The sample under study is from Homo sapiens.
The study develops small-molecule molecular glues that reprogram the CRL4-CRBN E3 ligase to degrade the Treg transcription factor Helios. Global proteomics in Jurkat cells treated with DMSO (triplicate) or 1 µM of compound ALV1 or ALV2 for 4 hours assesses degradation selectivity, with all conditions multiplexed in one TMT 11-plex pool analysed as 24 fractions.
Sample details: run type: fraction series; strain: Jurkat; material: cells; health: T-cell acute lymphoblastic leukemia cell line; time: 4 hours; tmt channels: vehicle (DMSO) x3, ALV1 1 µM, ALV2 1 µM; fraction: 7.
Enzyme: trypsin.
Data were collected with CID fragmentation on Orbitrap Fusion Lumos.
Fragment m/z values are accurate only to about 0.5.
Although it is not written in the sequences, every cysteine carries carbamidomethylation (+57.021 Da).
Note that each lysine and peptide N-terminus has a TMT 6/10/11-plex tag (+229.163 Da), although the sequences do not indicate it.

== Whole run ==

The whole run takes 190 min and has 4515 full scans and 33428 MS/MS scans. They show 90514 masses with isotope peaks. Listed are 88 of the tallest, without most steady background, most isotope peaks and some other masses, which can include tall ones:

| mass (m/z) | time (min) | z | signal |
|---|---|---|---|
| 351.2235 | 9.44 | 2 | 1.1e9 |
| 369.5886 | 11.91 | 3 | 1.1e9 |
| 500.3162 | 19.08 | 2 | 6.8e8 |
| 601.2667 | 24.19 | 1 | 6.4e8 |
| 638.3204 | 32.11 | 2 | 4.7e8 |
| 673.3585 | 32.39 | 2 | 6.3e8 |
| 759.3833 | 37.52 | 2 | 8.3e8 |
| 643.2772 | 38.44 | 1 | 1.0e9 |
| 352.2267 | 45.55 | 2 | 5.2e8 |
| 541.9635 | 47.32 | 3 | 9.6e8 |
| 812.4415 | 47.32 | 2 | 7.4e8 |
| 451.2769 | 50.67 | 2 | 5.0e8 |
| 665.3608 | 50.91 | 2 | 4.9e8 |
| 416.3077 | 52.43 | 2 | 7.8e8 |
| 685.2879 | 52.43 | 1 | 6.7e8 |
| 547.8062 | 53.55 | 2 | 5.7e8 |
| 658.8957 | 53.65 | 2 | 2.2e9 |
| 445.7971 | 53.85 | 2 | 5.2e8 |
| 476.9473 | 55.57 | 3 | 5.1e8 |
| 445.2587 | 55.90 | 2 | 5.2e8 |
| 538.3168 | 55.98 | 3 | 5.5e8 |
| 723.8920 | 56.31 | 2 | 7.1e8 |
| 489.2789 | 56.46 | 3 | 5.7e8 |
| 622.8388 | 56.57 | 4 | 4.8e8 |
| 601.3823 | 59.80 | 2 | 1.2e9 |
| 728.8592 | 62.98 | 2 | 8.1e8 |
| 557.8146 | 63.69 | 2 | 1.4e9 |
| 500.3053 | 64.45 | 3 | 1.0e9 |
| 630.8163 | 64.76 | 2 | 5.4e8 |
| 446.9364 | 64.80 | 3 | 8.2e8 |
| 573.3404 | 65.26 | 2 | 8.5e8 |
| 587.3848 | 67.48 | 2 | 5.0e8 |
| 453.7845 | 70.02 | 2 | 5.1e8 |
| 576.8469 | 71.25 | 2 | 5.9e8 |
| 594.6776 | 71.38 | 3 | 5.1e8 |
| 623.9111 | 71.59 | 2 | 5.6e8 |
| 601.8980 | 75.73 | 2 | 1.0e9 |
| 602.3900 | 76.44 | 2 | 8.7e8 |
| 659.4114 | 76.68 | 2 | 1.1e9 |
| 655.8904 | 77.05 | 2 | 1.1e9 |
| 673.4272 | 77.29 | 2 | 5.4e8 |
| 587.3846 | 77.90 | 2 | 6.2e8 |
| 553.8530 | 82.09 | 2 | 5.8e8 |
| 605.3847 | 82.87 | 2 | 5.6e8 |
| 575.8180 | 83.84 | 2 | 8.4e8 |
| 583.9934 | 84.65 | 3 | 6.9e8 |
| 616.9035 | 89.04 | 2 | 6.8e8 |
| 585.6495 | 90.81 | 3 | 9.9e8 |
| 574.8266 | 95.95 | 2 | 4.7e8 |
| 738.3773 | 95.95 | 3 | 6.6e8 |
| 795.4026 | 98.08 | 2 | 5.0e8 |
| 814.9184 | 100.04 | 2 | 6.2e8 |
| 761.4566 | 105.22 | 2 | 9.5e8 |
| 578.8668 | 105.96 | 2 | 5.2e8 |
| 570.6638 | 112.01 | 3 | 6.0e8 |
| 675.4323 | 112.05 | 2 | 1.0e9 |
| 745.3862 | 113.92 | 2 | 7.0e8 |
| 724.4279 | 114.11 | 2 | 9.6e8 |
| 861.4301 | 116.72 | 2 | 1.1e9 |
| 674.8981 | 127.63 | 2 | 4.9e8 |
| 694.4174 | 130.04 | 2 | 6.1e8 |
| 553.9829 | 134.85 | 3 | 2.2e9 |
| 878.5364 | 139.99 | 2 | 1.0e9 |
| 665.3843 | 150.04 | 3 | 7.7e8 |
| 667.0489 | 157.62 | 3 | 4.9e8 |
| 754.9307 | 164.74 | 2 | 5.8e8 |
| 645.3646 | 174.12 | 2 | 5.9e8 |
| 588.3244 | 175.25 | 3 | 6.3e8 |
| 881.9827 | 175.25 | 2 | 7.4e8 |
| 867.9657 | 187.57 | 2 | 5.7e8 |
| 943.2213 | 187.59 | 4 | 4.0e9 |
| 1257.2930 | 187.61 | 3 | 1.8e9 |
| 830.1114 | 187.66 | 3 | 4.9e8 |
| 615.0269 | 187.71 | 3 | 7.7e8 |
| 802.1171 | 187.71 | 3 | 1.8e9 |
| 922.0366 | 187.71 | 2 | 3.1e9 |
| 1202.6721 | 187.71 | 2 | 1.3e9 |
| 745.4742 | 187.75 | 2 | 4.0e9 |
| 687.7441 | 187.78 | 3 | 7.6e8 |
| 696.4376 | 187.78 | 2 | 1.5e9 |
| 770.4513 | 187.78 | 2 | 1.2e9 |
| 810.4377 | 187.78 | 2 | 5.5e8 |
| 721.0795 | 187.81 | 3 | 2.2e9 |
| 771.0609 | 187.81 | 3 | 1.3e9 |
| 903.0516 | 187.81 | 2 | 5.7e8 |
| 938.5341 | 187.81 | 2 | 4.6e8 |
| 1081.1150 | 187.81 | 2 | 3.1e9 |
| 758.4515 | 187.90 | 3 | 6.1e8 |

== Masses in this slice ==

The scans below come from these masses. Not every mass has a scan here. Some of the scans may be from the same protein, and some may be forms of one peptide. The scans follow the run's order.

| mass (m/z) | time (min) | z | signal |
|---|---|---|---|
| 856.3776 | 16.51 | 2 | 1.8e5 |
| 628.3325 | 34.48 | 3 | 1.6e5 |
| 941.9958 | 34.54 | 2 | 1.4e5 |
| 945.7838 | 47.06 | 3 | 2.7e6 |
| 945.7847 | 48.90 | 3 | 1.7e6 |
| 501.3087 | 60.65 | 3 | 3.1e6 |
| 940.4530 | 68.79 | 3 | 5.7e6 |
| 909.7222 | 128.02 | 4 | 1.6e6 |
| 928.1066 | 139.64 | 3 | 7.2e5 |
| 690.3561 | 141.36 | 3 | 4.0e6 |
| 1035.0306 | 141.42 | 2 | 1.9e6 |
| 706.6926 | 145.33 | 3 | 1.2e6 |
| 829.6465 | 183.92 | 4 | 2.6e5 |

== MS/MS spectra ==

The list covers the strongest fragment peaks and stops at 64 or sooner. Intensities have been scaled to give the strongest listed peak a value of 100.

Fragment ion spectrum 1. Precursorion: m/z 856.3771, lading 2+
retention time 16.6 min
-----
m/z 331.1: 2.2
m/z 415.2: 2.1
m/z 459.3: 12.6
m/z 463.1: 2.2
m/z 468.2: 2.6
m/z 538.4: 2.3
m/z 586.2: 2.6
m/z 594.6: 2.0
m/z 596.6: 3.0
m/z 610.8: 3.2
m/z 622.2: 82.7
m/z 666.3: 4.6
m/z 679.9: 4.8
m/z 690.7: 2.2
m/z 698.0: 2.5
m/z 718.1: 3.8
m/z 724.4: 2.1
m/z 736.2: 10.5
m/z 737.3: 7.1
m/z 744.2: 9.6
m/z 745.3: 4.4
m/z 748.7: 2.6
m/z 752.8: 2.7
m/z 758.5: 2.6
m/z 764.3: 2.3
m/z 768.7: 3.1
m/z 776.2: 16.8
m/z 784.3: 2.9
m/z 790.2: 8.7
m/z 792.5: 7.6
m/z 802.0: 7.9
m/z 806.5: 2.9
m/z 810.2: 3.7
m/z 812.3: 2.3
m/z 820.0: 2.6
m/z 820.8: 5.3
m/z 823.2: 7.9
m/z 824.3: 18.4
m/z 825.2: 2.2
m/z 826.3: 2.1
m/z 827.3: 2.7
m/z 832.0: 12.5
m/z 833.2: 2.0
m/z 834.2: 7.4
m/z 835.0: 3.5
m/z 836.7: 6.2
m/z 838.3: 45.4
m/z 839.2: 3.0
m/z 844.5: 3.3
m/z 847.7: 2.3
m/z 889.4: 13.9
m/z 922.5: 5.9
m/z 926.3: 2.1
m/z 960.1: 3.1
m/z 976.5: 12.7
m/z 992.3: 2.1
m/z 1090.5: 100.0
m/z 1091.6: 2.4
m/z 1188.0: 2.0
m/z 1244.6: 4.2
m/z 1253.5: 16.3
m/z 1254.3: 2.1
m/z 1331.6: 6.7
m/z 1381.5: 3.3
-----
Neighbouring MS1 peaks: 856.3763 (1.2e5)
Assignment: TQPSM[+15.9949]VSNPGSCSD
Probability correct: 99%
Assigned peaks:
331.1  b1+
459.3  b2+
468.2  y4+
538.4  b3-H2O+
622.2  y6+
736.2  y7+
790.2  b5+
823.2  y8+
889.4  b6+
976.5  b7+
1090.5  b8+
1091.6  b8+ iso1
1244.6  b10+
1253.5  y12+
1331.6  b11+
1381.5  y13+

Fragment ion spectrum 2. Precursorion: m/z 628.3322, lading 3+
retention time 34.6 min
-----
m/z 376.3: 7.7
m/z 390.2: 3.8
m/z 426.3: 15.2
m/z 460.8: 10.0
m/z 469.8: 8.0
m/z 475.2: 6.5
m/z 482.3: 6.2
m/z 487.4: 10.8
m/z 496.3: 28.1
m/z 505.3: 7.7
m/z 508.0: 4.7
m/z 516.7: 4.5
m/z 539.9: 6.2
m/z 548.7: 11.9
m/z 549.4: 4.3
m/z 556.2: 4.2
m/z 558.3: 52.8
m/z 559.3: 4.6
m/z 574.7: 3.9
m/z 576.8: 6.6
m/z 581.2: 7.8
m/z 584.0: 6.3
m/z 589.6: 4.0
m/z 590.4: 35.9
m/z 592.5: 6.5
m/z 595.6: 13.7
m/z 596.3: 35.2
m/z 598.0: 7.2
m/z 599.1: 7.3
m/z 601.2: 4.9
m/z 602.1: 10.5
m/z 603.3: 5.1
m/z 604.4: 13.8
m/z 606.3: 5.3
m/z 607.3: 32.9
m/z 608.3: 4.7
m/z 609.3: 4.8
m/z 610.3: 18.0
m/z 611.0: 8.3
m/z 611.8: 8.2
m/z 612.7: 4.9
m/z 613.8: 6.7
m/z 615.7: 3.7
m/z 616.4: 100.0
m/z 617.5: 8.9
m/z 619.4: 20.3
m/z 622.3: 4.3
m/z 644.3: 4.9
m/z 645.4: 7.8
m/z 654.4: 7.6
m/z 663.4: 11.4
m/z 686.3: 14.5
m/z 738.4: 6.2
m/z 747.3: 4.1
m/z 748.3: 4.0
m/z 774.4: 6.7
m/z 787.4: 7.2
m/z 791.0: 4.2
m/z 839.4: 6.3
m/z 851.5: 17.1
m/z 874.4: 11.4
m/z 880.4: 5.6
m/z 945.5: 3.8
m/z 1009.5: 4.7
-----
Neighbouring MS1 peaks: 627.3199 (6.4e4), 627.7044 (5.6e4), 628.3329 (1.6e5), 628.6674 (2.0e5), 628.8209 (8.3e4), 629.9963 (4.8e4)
Assignment: GAEPPGISASTQPASAGR
Probability correct: 99%
Assigned peaks:
390.2  y4+
426.3  b7++
487.4  b3+
496.3  b9-H2O++
548.7  b10++
558.3  y6+
559.3  y6+ iso1
590.4  b11-H2O++
602.1  y13++
663.4  b12++ or b5-H2O+
686.3  y7+
738.4  b6+
787.4  y8+
851.5  b7+
874.4  y9+
945.5  y10+
1009.5  b9+

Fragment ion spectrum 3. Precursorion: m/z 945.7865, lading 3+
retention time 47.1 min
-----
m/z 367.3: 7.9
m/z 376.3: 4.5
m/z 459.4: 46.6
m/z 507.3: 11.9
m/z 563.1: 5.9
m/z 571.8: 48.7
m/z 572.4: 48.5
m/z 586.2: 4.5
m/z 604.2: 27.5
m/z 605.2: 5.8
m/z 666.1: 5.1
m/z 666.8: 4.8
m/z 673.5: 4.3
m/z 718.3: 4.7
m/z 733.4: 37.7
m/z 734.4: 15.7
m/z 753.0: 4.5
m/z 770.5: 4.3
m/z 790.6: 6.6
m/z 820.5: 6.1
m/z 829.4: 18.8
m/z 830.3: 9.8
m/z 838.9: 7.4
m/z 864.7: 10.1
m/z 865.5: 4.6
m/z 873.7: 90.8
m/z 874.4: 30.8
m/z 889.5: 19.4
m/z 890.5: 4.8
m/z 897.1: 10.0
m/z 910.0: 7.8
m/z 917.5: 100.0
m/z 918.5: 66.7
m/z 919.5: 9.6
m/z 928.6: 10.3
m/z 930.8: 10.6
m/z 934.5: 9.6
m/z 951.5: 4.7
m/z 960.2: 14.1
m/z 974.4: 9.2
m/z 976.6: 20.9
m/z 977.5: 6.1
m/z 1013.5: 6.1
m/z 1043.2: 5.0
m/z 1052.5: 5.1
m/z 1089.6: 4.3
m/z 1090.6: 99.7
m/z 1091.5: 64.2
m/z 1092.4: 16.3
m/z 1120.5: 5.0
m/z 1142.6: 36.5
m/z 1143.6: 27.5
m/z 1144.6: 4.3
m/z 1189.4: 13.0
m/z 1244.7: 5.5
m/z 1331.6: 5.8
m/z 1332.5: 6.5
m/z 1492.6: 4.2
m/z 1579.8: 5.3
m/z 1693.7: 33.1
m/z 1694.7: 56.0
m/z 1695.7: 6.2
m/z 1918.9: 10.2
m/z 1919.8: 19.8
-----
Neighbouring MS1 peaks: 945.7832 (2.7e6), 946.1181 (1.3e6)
Against scan 1, this peptide measures about 1123.60 Da heavier. Shared peaks include that scan's b6+, b7+, b8+, b10+ and b11+.
Assignment: TQPSM[+15.9949]VSNPGSCSDPQPSPEMK
Probability correct: 99%
Assigned peaks:
367.3  y4++
376.3  y1+
459.4  b2+ or y6++
507.3  y2+
571.8  y8++
666.8  b11++
733.4  y4+
734.4  y4+ iso1
753.0  y11++
820.5  y5+
864.7  y14-H2O++
873.7  y14++
889.5  b6+
890.5  b6+ iso1
917.5  y6+
918.5  y6+ iso1
930.8  y15++
960.2  b16++
974.4  y16++
976.6  b7+
977.5  b7+ iso1
1043.2  b18-H2O++
1090.6  b8+
1091.5  b8+ iso1
1142.6  y8+
1143.6  y8+ iso1
1189.4  y20++
1244.7  b10+
1331.6  b11+
1693.7  b14+
1918.9  b16+

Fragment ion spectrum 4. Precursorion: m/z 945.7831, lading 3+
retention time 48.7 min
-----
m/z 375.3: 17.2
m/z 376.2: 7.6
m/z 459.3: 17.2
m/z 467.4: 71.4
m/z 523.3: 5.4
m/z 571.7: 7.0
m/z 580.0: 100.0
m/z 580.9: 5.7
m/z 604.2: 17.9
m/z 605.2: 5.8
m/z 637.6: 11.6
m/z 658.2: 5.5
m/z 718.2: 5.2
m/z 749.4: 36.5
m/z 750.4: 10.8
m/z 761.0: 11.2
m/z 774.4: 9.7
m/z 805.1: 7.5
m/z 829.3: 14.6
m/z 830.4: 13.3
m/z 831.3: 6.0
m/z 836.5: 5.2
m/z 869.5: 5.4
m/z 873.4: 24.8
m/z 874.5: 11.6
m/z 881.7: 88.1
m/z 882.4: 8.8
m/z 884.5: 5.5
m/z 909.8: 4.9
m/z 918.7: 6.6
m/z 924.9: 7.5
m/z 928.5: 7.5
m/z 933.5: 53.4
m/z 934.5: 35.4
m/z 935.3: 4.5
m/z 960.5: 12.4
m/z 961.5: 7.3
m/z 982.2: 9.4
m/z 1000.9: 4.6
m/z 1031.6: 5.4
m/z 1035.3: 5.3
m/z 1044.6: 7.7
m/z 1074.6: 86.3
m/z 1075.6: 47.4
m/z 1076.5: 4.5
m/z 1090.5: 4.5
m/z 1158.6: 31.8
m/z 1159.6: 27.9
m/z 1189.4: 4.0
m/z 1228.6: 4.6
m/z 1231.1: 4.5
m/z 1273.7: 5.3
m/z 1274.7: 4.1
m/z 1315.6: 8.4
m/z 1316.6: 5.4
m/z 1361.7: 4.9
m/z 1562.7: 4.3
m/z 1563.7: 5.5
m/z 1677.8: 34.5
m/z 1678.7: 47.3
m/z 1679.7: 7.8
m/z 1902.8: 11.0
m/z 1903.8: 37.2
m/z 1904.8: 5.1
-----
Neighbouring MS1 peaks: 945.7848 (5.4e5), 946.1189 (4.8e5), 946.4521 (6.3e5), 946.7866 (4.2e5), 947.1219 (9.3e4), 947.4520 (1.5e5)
Assignment: TQPSMVSNPGSCSDPQPSPEM[+15.9949]K
Probability correct: 99%
Assigned peaks:
375.3  y4++
459.3  b2+
467.4  y6++
523.3  y2+
580.0  y8++
637.6  y9++
658.2  b11++
749.4  y4+
750.4  y4+ iso1
761.0  y11++
774.4  b5+
836.5  y5+
873.4  b6+
874.5  b6+ iso1
881.7  y14++
933.5  y6+
934.5  y6+ iso1
960.5  b7+
961.5  b7+ iso1
982.2  y16++
1000.9  b17++
1031.6  y17++
1074.6  b8+
1075.6  b8+ iso1
1158.6  y8+
1159.6  y8+ iso1
1228.6  b10+
1273.7  y9+
1274.7  y9+ iso1
1315.6  b11+
1316.6  b11+ iso1
1562.7  b13+
1677.8  b14+
1902.8  b16+

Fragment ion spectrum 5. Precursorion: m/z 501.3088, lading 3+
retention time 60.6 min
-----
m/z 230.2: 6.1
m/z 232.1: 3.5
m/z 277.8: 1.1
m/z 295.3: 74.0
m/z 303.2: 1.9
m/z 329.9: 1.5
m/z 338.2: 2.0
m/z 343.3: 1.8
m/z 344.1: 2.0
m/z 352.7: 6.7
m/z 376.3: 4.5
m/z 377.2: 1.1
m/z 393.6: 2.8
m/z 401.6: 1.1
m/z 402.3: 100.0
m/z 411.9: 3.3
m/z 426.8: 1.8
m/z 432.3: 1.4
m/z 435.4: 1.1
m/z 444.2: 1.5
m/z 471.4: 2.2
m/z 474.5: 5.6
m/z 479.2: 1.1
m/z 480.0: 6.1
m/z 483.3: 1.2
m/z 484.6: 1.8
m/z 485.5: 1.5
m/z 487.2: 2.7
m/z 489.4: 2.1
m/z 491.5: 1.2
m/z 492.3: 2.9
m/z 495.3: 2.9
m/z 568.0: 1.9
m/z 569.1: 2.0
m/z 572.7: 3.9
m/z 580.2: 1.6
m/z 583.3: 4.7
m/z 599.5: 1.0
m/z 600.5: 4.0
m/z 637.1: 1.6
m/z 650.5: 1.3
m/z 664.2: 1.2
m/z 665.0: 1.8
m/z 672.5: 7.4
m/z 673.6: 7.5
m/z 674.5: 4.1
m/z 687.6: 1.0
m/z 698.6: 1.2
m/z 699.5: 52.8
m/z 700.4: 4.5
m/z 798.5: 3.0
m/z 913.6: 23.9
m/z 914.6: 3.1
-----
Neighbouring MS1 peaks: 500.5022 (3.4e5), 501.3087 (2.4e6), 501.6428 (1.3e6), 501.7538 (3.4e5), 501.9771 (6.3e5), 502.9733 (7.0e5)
Assignment: LQIDVDGRK
Probability correct: 90%
Assigned peaks:
295.3  y3++
352.7  y4++
376.3  y1+
377.2  y1+ iso1
402.3  y5++
471.4  b2+
699.5  b4+
700.4  b4+ iso1
798.5  b5+
913.6  b6+
914.6  b6+ iso1

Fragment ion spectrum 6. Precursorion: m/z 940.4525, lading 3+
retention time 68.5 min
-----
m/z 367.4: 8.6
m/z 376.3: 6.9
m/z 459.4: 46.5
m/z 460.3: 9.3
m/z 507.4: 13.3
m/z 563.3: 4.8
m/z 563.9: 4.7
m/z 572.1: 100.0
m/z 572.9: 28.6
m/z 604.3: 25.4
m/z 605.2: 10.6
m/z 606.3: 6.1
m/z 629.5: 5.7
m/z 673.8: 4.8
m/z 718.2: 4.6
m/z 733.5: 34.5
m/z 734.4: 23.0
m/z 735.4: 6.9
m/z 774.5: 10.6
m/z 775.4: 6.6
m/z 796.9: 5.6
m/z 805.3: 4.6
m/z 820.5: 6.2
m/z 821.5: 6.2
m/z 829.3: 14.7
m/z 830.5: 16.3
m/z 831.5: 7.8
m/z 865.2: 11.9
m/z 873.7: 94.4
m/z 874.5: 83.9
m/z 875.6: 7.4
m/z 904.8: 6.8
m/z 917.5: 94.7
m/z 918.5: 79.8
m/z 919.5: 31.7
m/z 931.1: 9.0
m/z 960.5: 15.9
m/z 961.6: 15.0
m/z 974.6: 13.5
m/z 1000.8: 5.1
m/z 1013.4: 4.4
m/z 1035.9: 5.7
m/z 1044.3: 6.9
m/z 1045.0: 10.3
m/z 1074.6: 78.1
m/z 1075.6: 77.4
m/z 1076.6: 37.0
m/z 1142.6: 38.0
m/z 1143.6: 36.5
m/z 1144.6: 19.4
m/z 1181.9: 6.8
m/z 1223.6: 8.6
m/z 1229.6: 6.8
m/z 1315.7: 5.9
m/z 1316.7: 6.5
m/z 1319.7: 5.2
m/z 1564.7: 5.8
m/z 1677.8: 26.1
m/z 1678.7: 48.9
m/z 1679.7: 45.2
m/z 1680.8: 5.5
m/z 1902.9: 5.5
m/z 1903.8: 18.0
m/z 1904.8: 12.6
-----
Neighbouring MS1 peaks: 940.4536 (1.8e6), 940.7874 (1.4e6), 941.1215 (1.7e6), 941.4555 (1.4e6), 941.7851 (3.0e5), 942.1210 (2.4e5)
Compared with scan 4, this peptide measures about 15.99 Da lighter. Recurring here: scan 4's b5+, b7+, b8+, b11+, b14+ and b16+. Shifted by that mass, divided by the ion's charge: that scan's y2+ to 507.4, y4+ to 733.5, y4++ to 367.4, y5+ to 820.5, y6+ to 917.5.
Assignment: TQPSMVSNPGSCSDPQPSPEMK
Probability correct: 99%
Assigned peaks:
367.4  y4++
376.3  y1+
459.4  b2+ or y6++
507.4  y2+
572.1  y8++
629.5  y9++
733.5  y4+
774.5  b5+
775.4  b5+ iso1
820.5  y5+
830.5  b14-H2O++
873.7  y14++
917.5  y6+
960.5  b7+
1044.3  b18++
1074.6  b8+
1142.6  y8+
1315.7  b11+
1677.8  b14+
1902.9  b16+

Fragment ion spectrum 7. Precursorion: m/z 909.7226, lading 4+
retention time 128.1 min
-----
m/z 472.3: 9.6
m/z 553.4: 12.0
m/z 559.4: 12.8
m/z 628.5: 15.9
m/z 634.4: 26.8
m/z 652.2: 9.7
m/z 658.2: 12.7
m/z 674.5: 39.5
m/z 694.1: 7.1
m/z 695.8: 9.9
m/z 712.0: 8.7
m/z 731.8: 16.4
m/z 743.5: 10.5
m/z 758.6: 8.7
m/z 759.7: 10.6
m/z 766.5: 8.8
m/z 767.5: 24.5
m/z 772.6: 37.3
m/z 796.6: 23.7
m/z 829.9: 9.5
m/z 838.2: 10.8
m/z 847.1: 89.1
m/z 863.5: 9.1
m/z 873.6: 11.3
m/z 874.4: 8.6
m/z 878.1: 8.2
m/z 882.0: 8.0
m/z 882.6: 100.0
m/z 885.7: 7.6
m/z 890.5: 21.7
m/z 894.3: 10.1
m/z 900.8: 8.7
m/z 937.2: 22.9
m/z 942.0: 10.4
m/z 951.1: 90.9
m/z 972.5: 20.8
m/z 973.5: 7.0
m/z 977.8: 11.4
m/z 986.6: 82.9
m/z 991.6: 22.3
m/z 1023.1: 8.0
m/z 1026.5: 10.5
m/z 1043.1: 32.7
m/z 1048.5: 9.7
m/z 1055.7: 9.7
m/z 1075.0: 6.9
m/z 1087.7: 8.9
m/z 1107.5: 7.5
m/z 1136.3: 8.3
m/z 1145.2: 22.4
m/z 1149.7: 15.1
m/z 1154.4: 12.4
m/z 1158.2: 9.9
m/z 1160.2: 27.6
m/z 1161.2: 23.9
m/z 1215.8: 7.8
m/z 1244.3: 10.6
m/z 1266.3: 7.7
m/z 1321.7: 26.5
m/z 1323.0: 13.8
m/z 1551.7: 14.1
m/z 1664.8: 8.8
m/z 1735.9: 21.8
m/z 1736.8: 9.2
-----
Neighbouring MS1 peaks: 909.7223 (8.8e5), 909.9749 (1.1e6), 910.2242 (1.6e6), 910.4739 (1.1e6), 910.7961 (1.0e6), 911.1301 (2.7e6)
Assignment: LESPSFTGTGDTEIAHATEDLENNGSKK
Probability correct: 99%
Assigned peaks:
472.3  b2+
553.4  y6++
559.4  b3+
658.2  y14+++
674.5  y8++
695.8  y15+++
712.0  b12++
743.5  b5+
772.6  y17+++
796.6  y10++
829.9  y19+++
847.1  y11++
863.5  y20+++
882.6  y21+++ or y12++
890.5  b6+
937.2  b16++
951.1  y13++
972.5  b17++
986.6  y14++
991.6  b7+ or y5+
1023.1  b18++
1043.1  y15++
1048.5  b8+
1055.7  y26+++
1087.7  b19++ or y6-H2O+
1107.5  y16++
1145.2  b20++
1149.7  b9+
1158.2  y17++
1215.8  y18++
1244.3  y19++
1266.3  b22++
1321.7  b11+
1323.0  b23++ or y21++
1551.7  b13+
1664.8  b14+
1735.9  b15+
1736.8  b15+ iso1

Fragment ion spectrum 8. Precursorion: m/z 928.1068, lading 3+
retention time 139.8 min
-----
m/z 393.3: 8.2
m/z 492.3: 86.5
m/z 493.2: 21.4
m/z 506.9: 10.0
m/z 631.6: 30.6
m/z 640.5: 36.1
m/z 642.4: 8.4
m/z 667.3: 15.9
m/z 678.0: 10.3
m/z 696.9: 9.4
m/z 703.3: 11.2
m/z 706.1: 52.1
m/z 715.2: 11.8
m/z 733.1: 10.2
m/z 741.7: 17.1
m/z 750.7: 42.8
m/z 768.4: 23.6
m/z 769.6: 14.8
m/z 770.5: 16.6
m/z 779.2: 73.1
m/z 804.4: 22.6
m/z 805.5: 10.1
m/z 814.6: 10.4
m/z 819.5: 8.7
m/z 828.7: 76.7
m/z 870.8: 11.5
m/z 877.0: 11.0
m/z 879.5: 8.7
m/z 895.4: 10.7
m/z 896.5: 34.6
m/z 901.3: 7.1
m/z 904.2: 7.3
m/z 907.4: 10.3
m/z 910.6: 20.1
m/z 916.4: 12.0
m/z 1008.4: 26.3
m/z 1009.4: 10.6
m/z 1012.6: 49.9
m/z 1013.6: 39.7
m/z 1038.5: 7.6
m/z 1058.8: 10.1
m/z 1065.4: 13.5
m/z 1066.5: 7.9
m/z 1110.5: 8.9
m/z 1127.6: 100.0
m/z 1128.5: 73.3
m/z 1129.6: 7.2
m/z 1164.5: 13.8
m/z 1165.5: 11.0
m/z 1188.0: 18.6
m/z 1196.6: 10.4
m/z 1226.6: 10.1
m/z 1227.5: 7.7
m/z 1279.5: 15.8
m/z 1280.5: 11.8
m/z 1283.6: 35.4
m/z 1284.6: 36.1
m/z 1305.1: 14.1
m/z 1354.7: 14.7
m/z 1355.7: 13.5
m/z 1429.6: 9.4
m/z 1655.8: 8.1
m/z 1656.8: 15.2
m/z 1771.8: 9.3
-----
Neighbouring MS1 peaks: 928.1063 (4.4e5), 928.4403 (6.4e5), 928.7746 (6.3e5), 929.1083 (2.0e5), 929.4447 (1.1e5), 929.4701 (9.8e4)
Assignment: YVPGSASM[+15.9949]GTTMAGVDPFTGNSAYR
Probability correct: 98%
Assigned peaks:
393.3  b1+
492.3  b2+
493.2  b2+ iso1
506.9  y9++
642.4  y12++
667.3  y6+
678.0  y13++
706.1  b12-H2O++
715.2  b12++
750.7  b13++
768.4  y7+
769.6  y7+ iso1
779.2  b14++
804.4  b6+
805.5  b6+ iso1
819.5  b15-H2O++
828.7  b15++
877.0  b16-H2O++
1008.4  b18++
1012.6  y9+
1013.6  y9+ iso1
1038.5  b8+
1058.8  b19++
1110.5  y10-NH3+
1127.6  y10+
1128.5  y10+ iso1
1188.0  b22++
1196.6  b10+
1226.6  y11+
1227.5  y11+ iso1
1283.6  y12+
1305.1  b24++
1354.7  y13+
1355.7  y13+ iso1
1655.8  b15+

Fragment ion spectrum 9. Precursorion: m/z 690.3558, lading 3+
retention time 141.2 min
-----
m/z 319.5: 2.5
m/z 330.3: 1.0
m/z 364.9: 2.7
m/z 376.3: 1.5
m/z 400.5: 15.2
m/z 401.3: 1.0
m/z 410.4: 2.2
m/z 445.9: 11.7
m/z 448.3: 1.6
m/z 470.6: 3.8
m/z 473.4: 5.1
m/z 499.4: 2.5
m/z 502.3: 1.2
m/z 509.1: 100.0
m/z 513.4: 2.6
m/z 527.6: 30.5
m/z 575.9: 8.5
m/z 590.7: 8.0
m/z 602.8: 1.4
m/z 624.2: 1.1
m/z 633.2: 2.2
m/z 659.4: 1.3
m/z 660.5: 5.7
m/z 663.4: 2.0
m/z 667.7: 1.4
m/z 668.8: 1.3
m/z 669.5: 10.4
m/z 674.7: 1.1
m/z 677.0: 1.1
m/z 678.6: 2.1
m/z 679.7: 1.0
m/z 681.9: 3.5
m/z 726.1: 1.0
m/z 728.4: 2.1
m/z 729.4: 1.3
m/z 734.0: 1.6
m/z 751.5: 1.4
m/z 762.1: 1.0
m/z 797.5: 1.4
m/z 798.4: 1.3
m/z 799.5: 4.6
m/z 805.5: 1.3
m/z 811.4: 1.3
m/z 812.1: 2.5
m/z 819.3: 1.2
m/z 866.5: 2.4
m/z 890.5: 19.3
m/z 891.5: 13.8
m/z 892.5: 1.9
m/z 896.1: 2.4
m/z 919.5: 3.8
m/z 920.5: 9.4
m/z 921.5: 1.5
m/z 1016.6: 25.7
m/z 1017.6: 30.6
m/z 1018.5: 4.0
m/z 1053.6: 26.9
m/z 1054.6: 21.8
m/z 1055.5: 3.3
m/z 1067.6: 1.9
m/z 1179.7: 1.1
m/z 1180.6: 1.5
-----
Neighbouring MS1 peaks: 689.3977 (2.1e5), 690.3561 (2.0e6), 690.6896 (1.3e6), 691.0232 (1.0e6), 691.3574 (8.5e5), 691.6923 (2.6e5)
Assignment: GLVCCAYPPGAFVSVSR
Probability correct: 99%
Assigned peaks:
400.5  b2+
401.3  b2+ iso1
445.9  b6++
499.4  b3+
509.1  y10++
527.6  b7++
575.9  b8++
590.7  y11++
890.5  b6+
891.5  b6+ iso1
919.5  y9+
1016.6  y10+
1053.6  b7+
1054.6  b7+ iso1

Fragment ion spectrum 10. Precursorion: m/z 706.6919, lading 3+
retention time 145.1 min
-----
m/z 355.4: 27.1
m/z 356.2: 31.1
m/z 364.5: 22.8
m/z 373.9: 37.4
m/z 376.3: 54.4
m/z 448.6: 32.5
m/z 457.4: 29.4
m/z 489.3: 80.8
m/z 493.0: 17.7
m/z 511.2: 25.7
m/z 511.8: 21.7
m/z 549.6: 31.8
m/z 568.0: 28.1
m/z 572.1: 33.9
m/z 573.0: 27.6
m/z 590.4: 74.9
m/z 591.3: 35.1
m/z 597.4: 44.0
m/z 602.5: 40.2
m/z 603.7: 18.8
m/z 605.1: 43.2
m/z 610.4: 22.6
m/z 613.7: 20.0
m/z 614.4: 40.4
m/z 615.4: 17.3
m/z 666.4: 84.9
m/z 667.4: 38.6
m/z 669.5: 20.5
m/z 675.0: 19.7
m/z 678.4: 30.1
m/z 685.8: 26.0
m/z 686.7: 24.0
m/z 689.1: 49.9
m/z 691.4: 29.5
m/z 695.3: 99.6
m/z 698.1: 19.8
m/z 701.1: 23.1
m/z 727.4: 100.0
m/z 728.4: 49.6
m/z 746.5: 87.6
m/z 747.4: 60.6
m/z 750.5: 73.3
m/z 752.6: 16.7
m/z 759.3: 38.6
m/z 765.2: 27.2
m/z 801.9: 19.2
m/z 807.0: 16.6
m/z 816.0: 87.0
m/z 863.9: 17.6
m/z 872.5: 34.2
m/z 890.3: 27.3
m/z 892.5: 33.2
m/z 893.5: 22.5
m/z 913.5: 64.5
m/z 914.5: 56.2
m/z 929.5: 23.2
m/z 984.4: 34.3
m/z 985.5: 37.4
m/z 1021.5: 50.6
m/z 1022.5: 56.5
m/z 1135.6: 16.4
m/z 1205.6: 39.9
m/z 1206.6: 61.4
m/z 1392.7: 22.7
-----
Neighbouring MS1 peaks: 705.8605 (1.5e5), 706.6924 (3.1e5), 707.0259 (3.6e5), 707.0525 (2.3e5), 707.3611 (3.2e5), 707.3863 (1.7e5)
Assignment: SWYPEELAWHTNLSR
Probability correct: 99%
Assigned peaks:
364.5  y6++
457.4  y7++
489.3  y4+
493.0  y8++
511.2  b6++
549.6  y9++
568.0  b7++
590.4  y5+
591.3  y5+ iso1
613.7  y10++
666.4  b3+
667.4  b3+ iso1
669.5  y11-H2O++
678.4  y11++
701.1  p-H2O+++
727.4  y6+
728.4  y6+ iso1
765.2  b10++
863.9  b12-NH3++ or b12-H2O++
872.5  b12++
892.5  b5+
893.5  b5+ iso1
913.5  y7+
984.4  y8+
1021.5  b6+
1205.6  b8+

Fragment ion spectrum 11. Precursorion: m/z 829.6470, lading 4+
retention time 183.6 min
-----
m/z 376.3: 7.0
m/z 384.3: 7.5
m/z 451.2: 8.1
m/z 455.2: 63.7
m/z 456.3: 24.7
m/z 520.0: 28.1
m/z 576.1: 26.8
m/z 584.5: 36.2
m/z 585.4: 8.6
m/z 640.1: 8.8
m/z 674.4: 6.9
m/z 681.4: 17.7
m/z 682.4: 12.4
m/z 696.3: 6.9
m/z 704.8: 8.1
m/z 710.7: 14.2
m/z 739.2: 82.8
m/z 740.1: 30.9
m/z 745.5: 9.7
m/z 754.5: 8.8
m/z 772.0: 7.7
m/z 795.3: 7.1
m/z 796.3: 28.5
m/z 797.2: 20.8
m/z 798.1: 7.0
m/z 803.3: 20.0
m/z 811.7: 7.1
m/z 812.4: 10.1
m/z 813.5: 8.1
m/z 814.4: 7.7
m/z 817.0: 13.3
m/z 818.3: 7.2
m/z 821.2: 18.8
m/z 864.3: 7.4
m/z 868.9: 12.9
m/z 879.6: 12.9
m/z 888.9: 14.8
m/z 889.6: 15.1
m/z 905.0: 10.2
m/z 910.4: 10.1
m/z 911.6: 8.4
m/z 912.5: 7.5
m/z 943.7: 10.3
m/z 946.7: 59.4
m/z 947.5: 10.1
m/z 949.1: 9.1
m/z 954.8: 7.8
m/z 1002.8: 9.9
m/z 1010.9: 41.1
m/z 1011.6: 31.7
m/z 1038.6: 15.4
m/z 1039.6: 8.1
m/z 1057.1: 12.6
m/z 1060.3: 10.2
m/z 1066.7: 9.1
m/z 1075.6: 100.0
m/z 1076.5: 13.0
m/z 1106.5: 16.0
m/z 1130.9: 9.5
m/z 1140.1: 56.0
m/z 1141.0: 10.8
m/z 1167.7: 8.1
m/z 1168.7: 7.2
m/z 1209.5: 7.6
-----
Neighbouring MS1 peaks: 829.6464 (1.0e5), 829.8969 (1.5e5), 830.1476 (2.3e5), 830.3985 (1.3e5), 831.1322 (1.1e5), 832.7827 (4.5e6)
Assignment: PGAPEDNQEEEDEGLGVDLSFIGSHAFAR
Probability correct: 90%
Assigned peaks:
376.3  y3-NH3+
384.3  b2+
455.2  b3+
456.3  b3+ iso1
681.4  b5+
739.2  y14++
745.5  y7+
795.3  y15++
796.3  b6+
888.9  y17++
910.4  b7+
949.1  b16++
954.8  y26+++
1010.9  y19++
1038.6  b8+
1039.6  b8+ iso1
1167.7  b9+
1168.7  b9+ iso1

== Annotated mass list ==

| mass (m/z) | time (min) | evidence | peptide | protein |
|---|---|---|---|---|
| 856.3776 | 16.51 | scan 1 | TQPSM[+15.9949]VSNPGSCSD | MKRN2 |
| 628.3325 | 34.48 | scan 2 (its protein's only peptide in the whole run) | GAEPPGISASTQPASAGR | ESYT2 (rests on one peptide) |
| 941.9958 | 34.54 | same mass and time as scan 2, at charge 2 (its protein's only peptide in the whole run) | GAEPPGISASTQPASAGR | ESYT2 (rests on one peptide) |
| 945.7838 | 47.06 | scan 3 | TQPSM[+15.9949]VSNPGSCSDPQPSPEMK | MKRN2 |
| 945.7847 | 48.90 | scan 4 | TQPSMVSNPGSCSDPQPSPEM[+15.9949]K | MKRN2 |
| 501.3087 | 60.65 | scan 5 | LQIDVDGRK | NSUN2 |
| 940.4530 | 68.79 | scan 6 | TQPSMVSNPGSCSDPQPSPEMK | MKRN2 |
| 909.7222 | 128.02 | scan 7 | LESPSFTGTGDTEIAHATEDLENNGSKK | NSUN2 |
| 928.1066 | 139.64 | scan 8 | YVPGSASM[+15.9949]GTTMAGVDPFTGNSAYR | PLAA |
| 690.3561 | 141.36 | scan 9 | GLVCCAYPPGAFVSVSR | PLAA |
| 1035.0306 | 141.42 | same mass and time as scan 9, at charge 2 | GLVCCAYPPGAFVSVSR | PLAA |
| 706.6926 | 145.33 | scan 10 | SWYPEELAWHTNLSR | NSUN2 |
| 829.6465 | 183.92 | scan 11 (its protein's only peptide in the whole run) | PGAPEDNQEEEDEGLGVDLSFIGSHAFAR | GDAP2 (rests on one peptide) |

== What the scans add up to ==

- Scans 1, 3, 4 and 6: 2 peptides of E3 ubiquitin-protein ligase makorin-2 (MKRN2, Q9H000). These scans cover residues 122-143 of its 416 residues.
- Scans 5, 7 and 10: 3 peptides of RNA cytosine C(5)-methyltransferase NSUN2 (NSUN2, Q08J23). These scans cover residues 119-133, 249-257 and 471-498 of its 767 residues.
- Scans 8 and 9: 2 peptides of Phospholipase A-2-activating protein (PLAA, Q9Y263). These scans cover residues 23-39 and 500-524 of its 795 residues.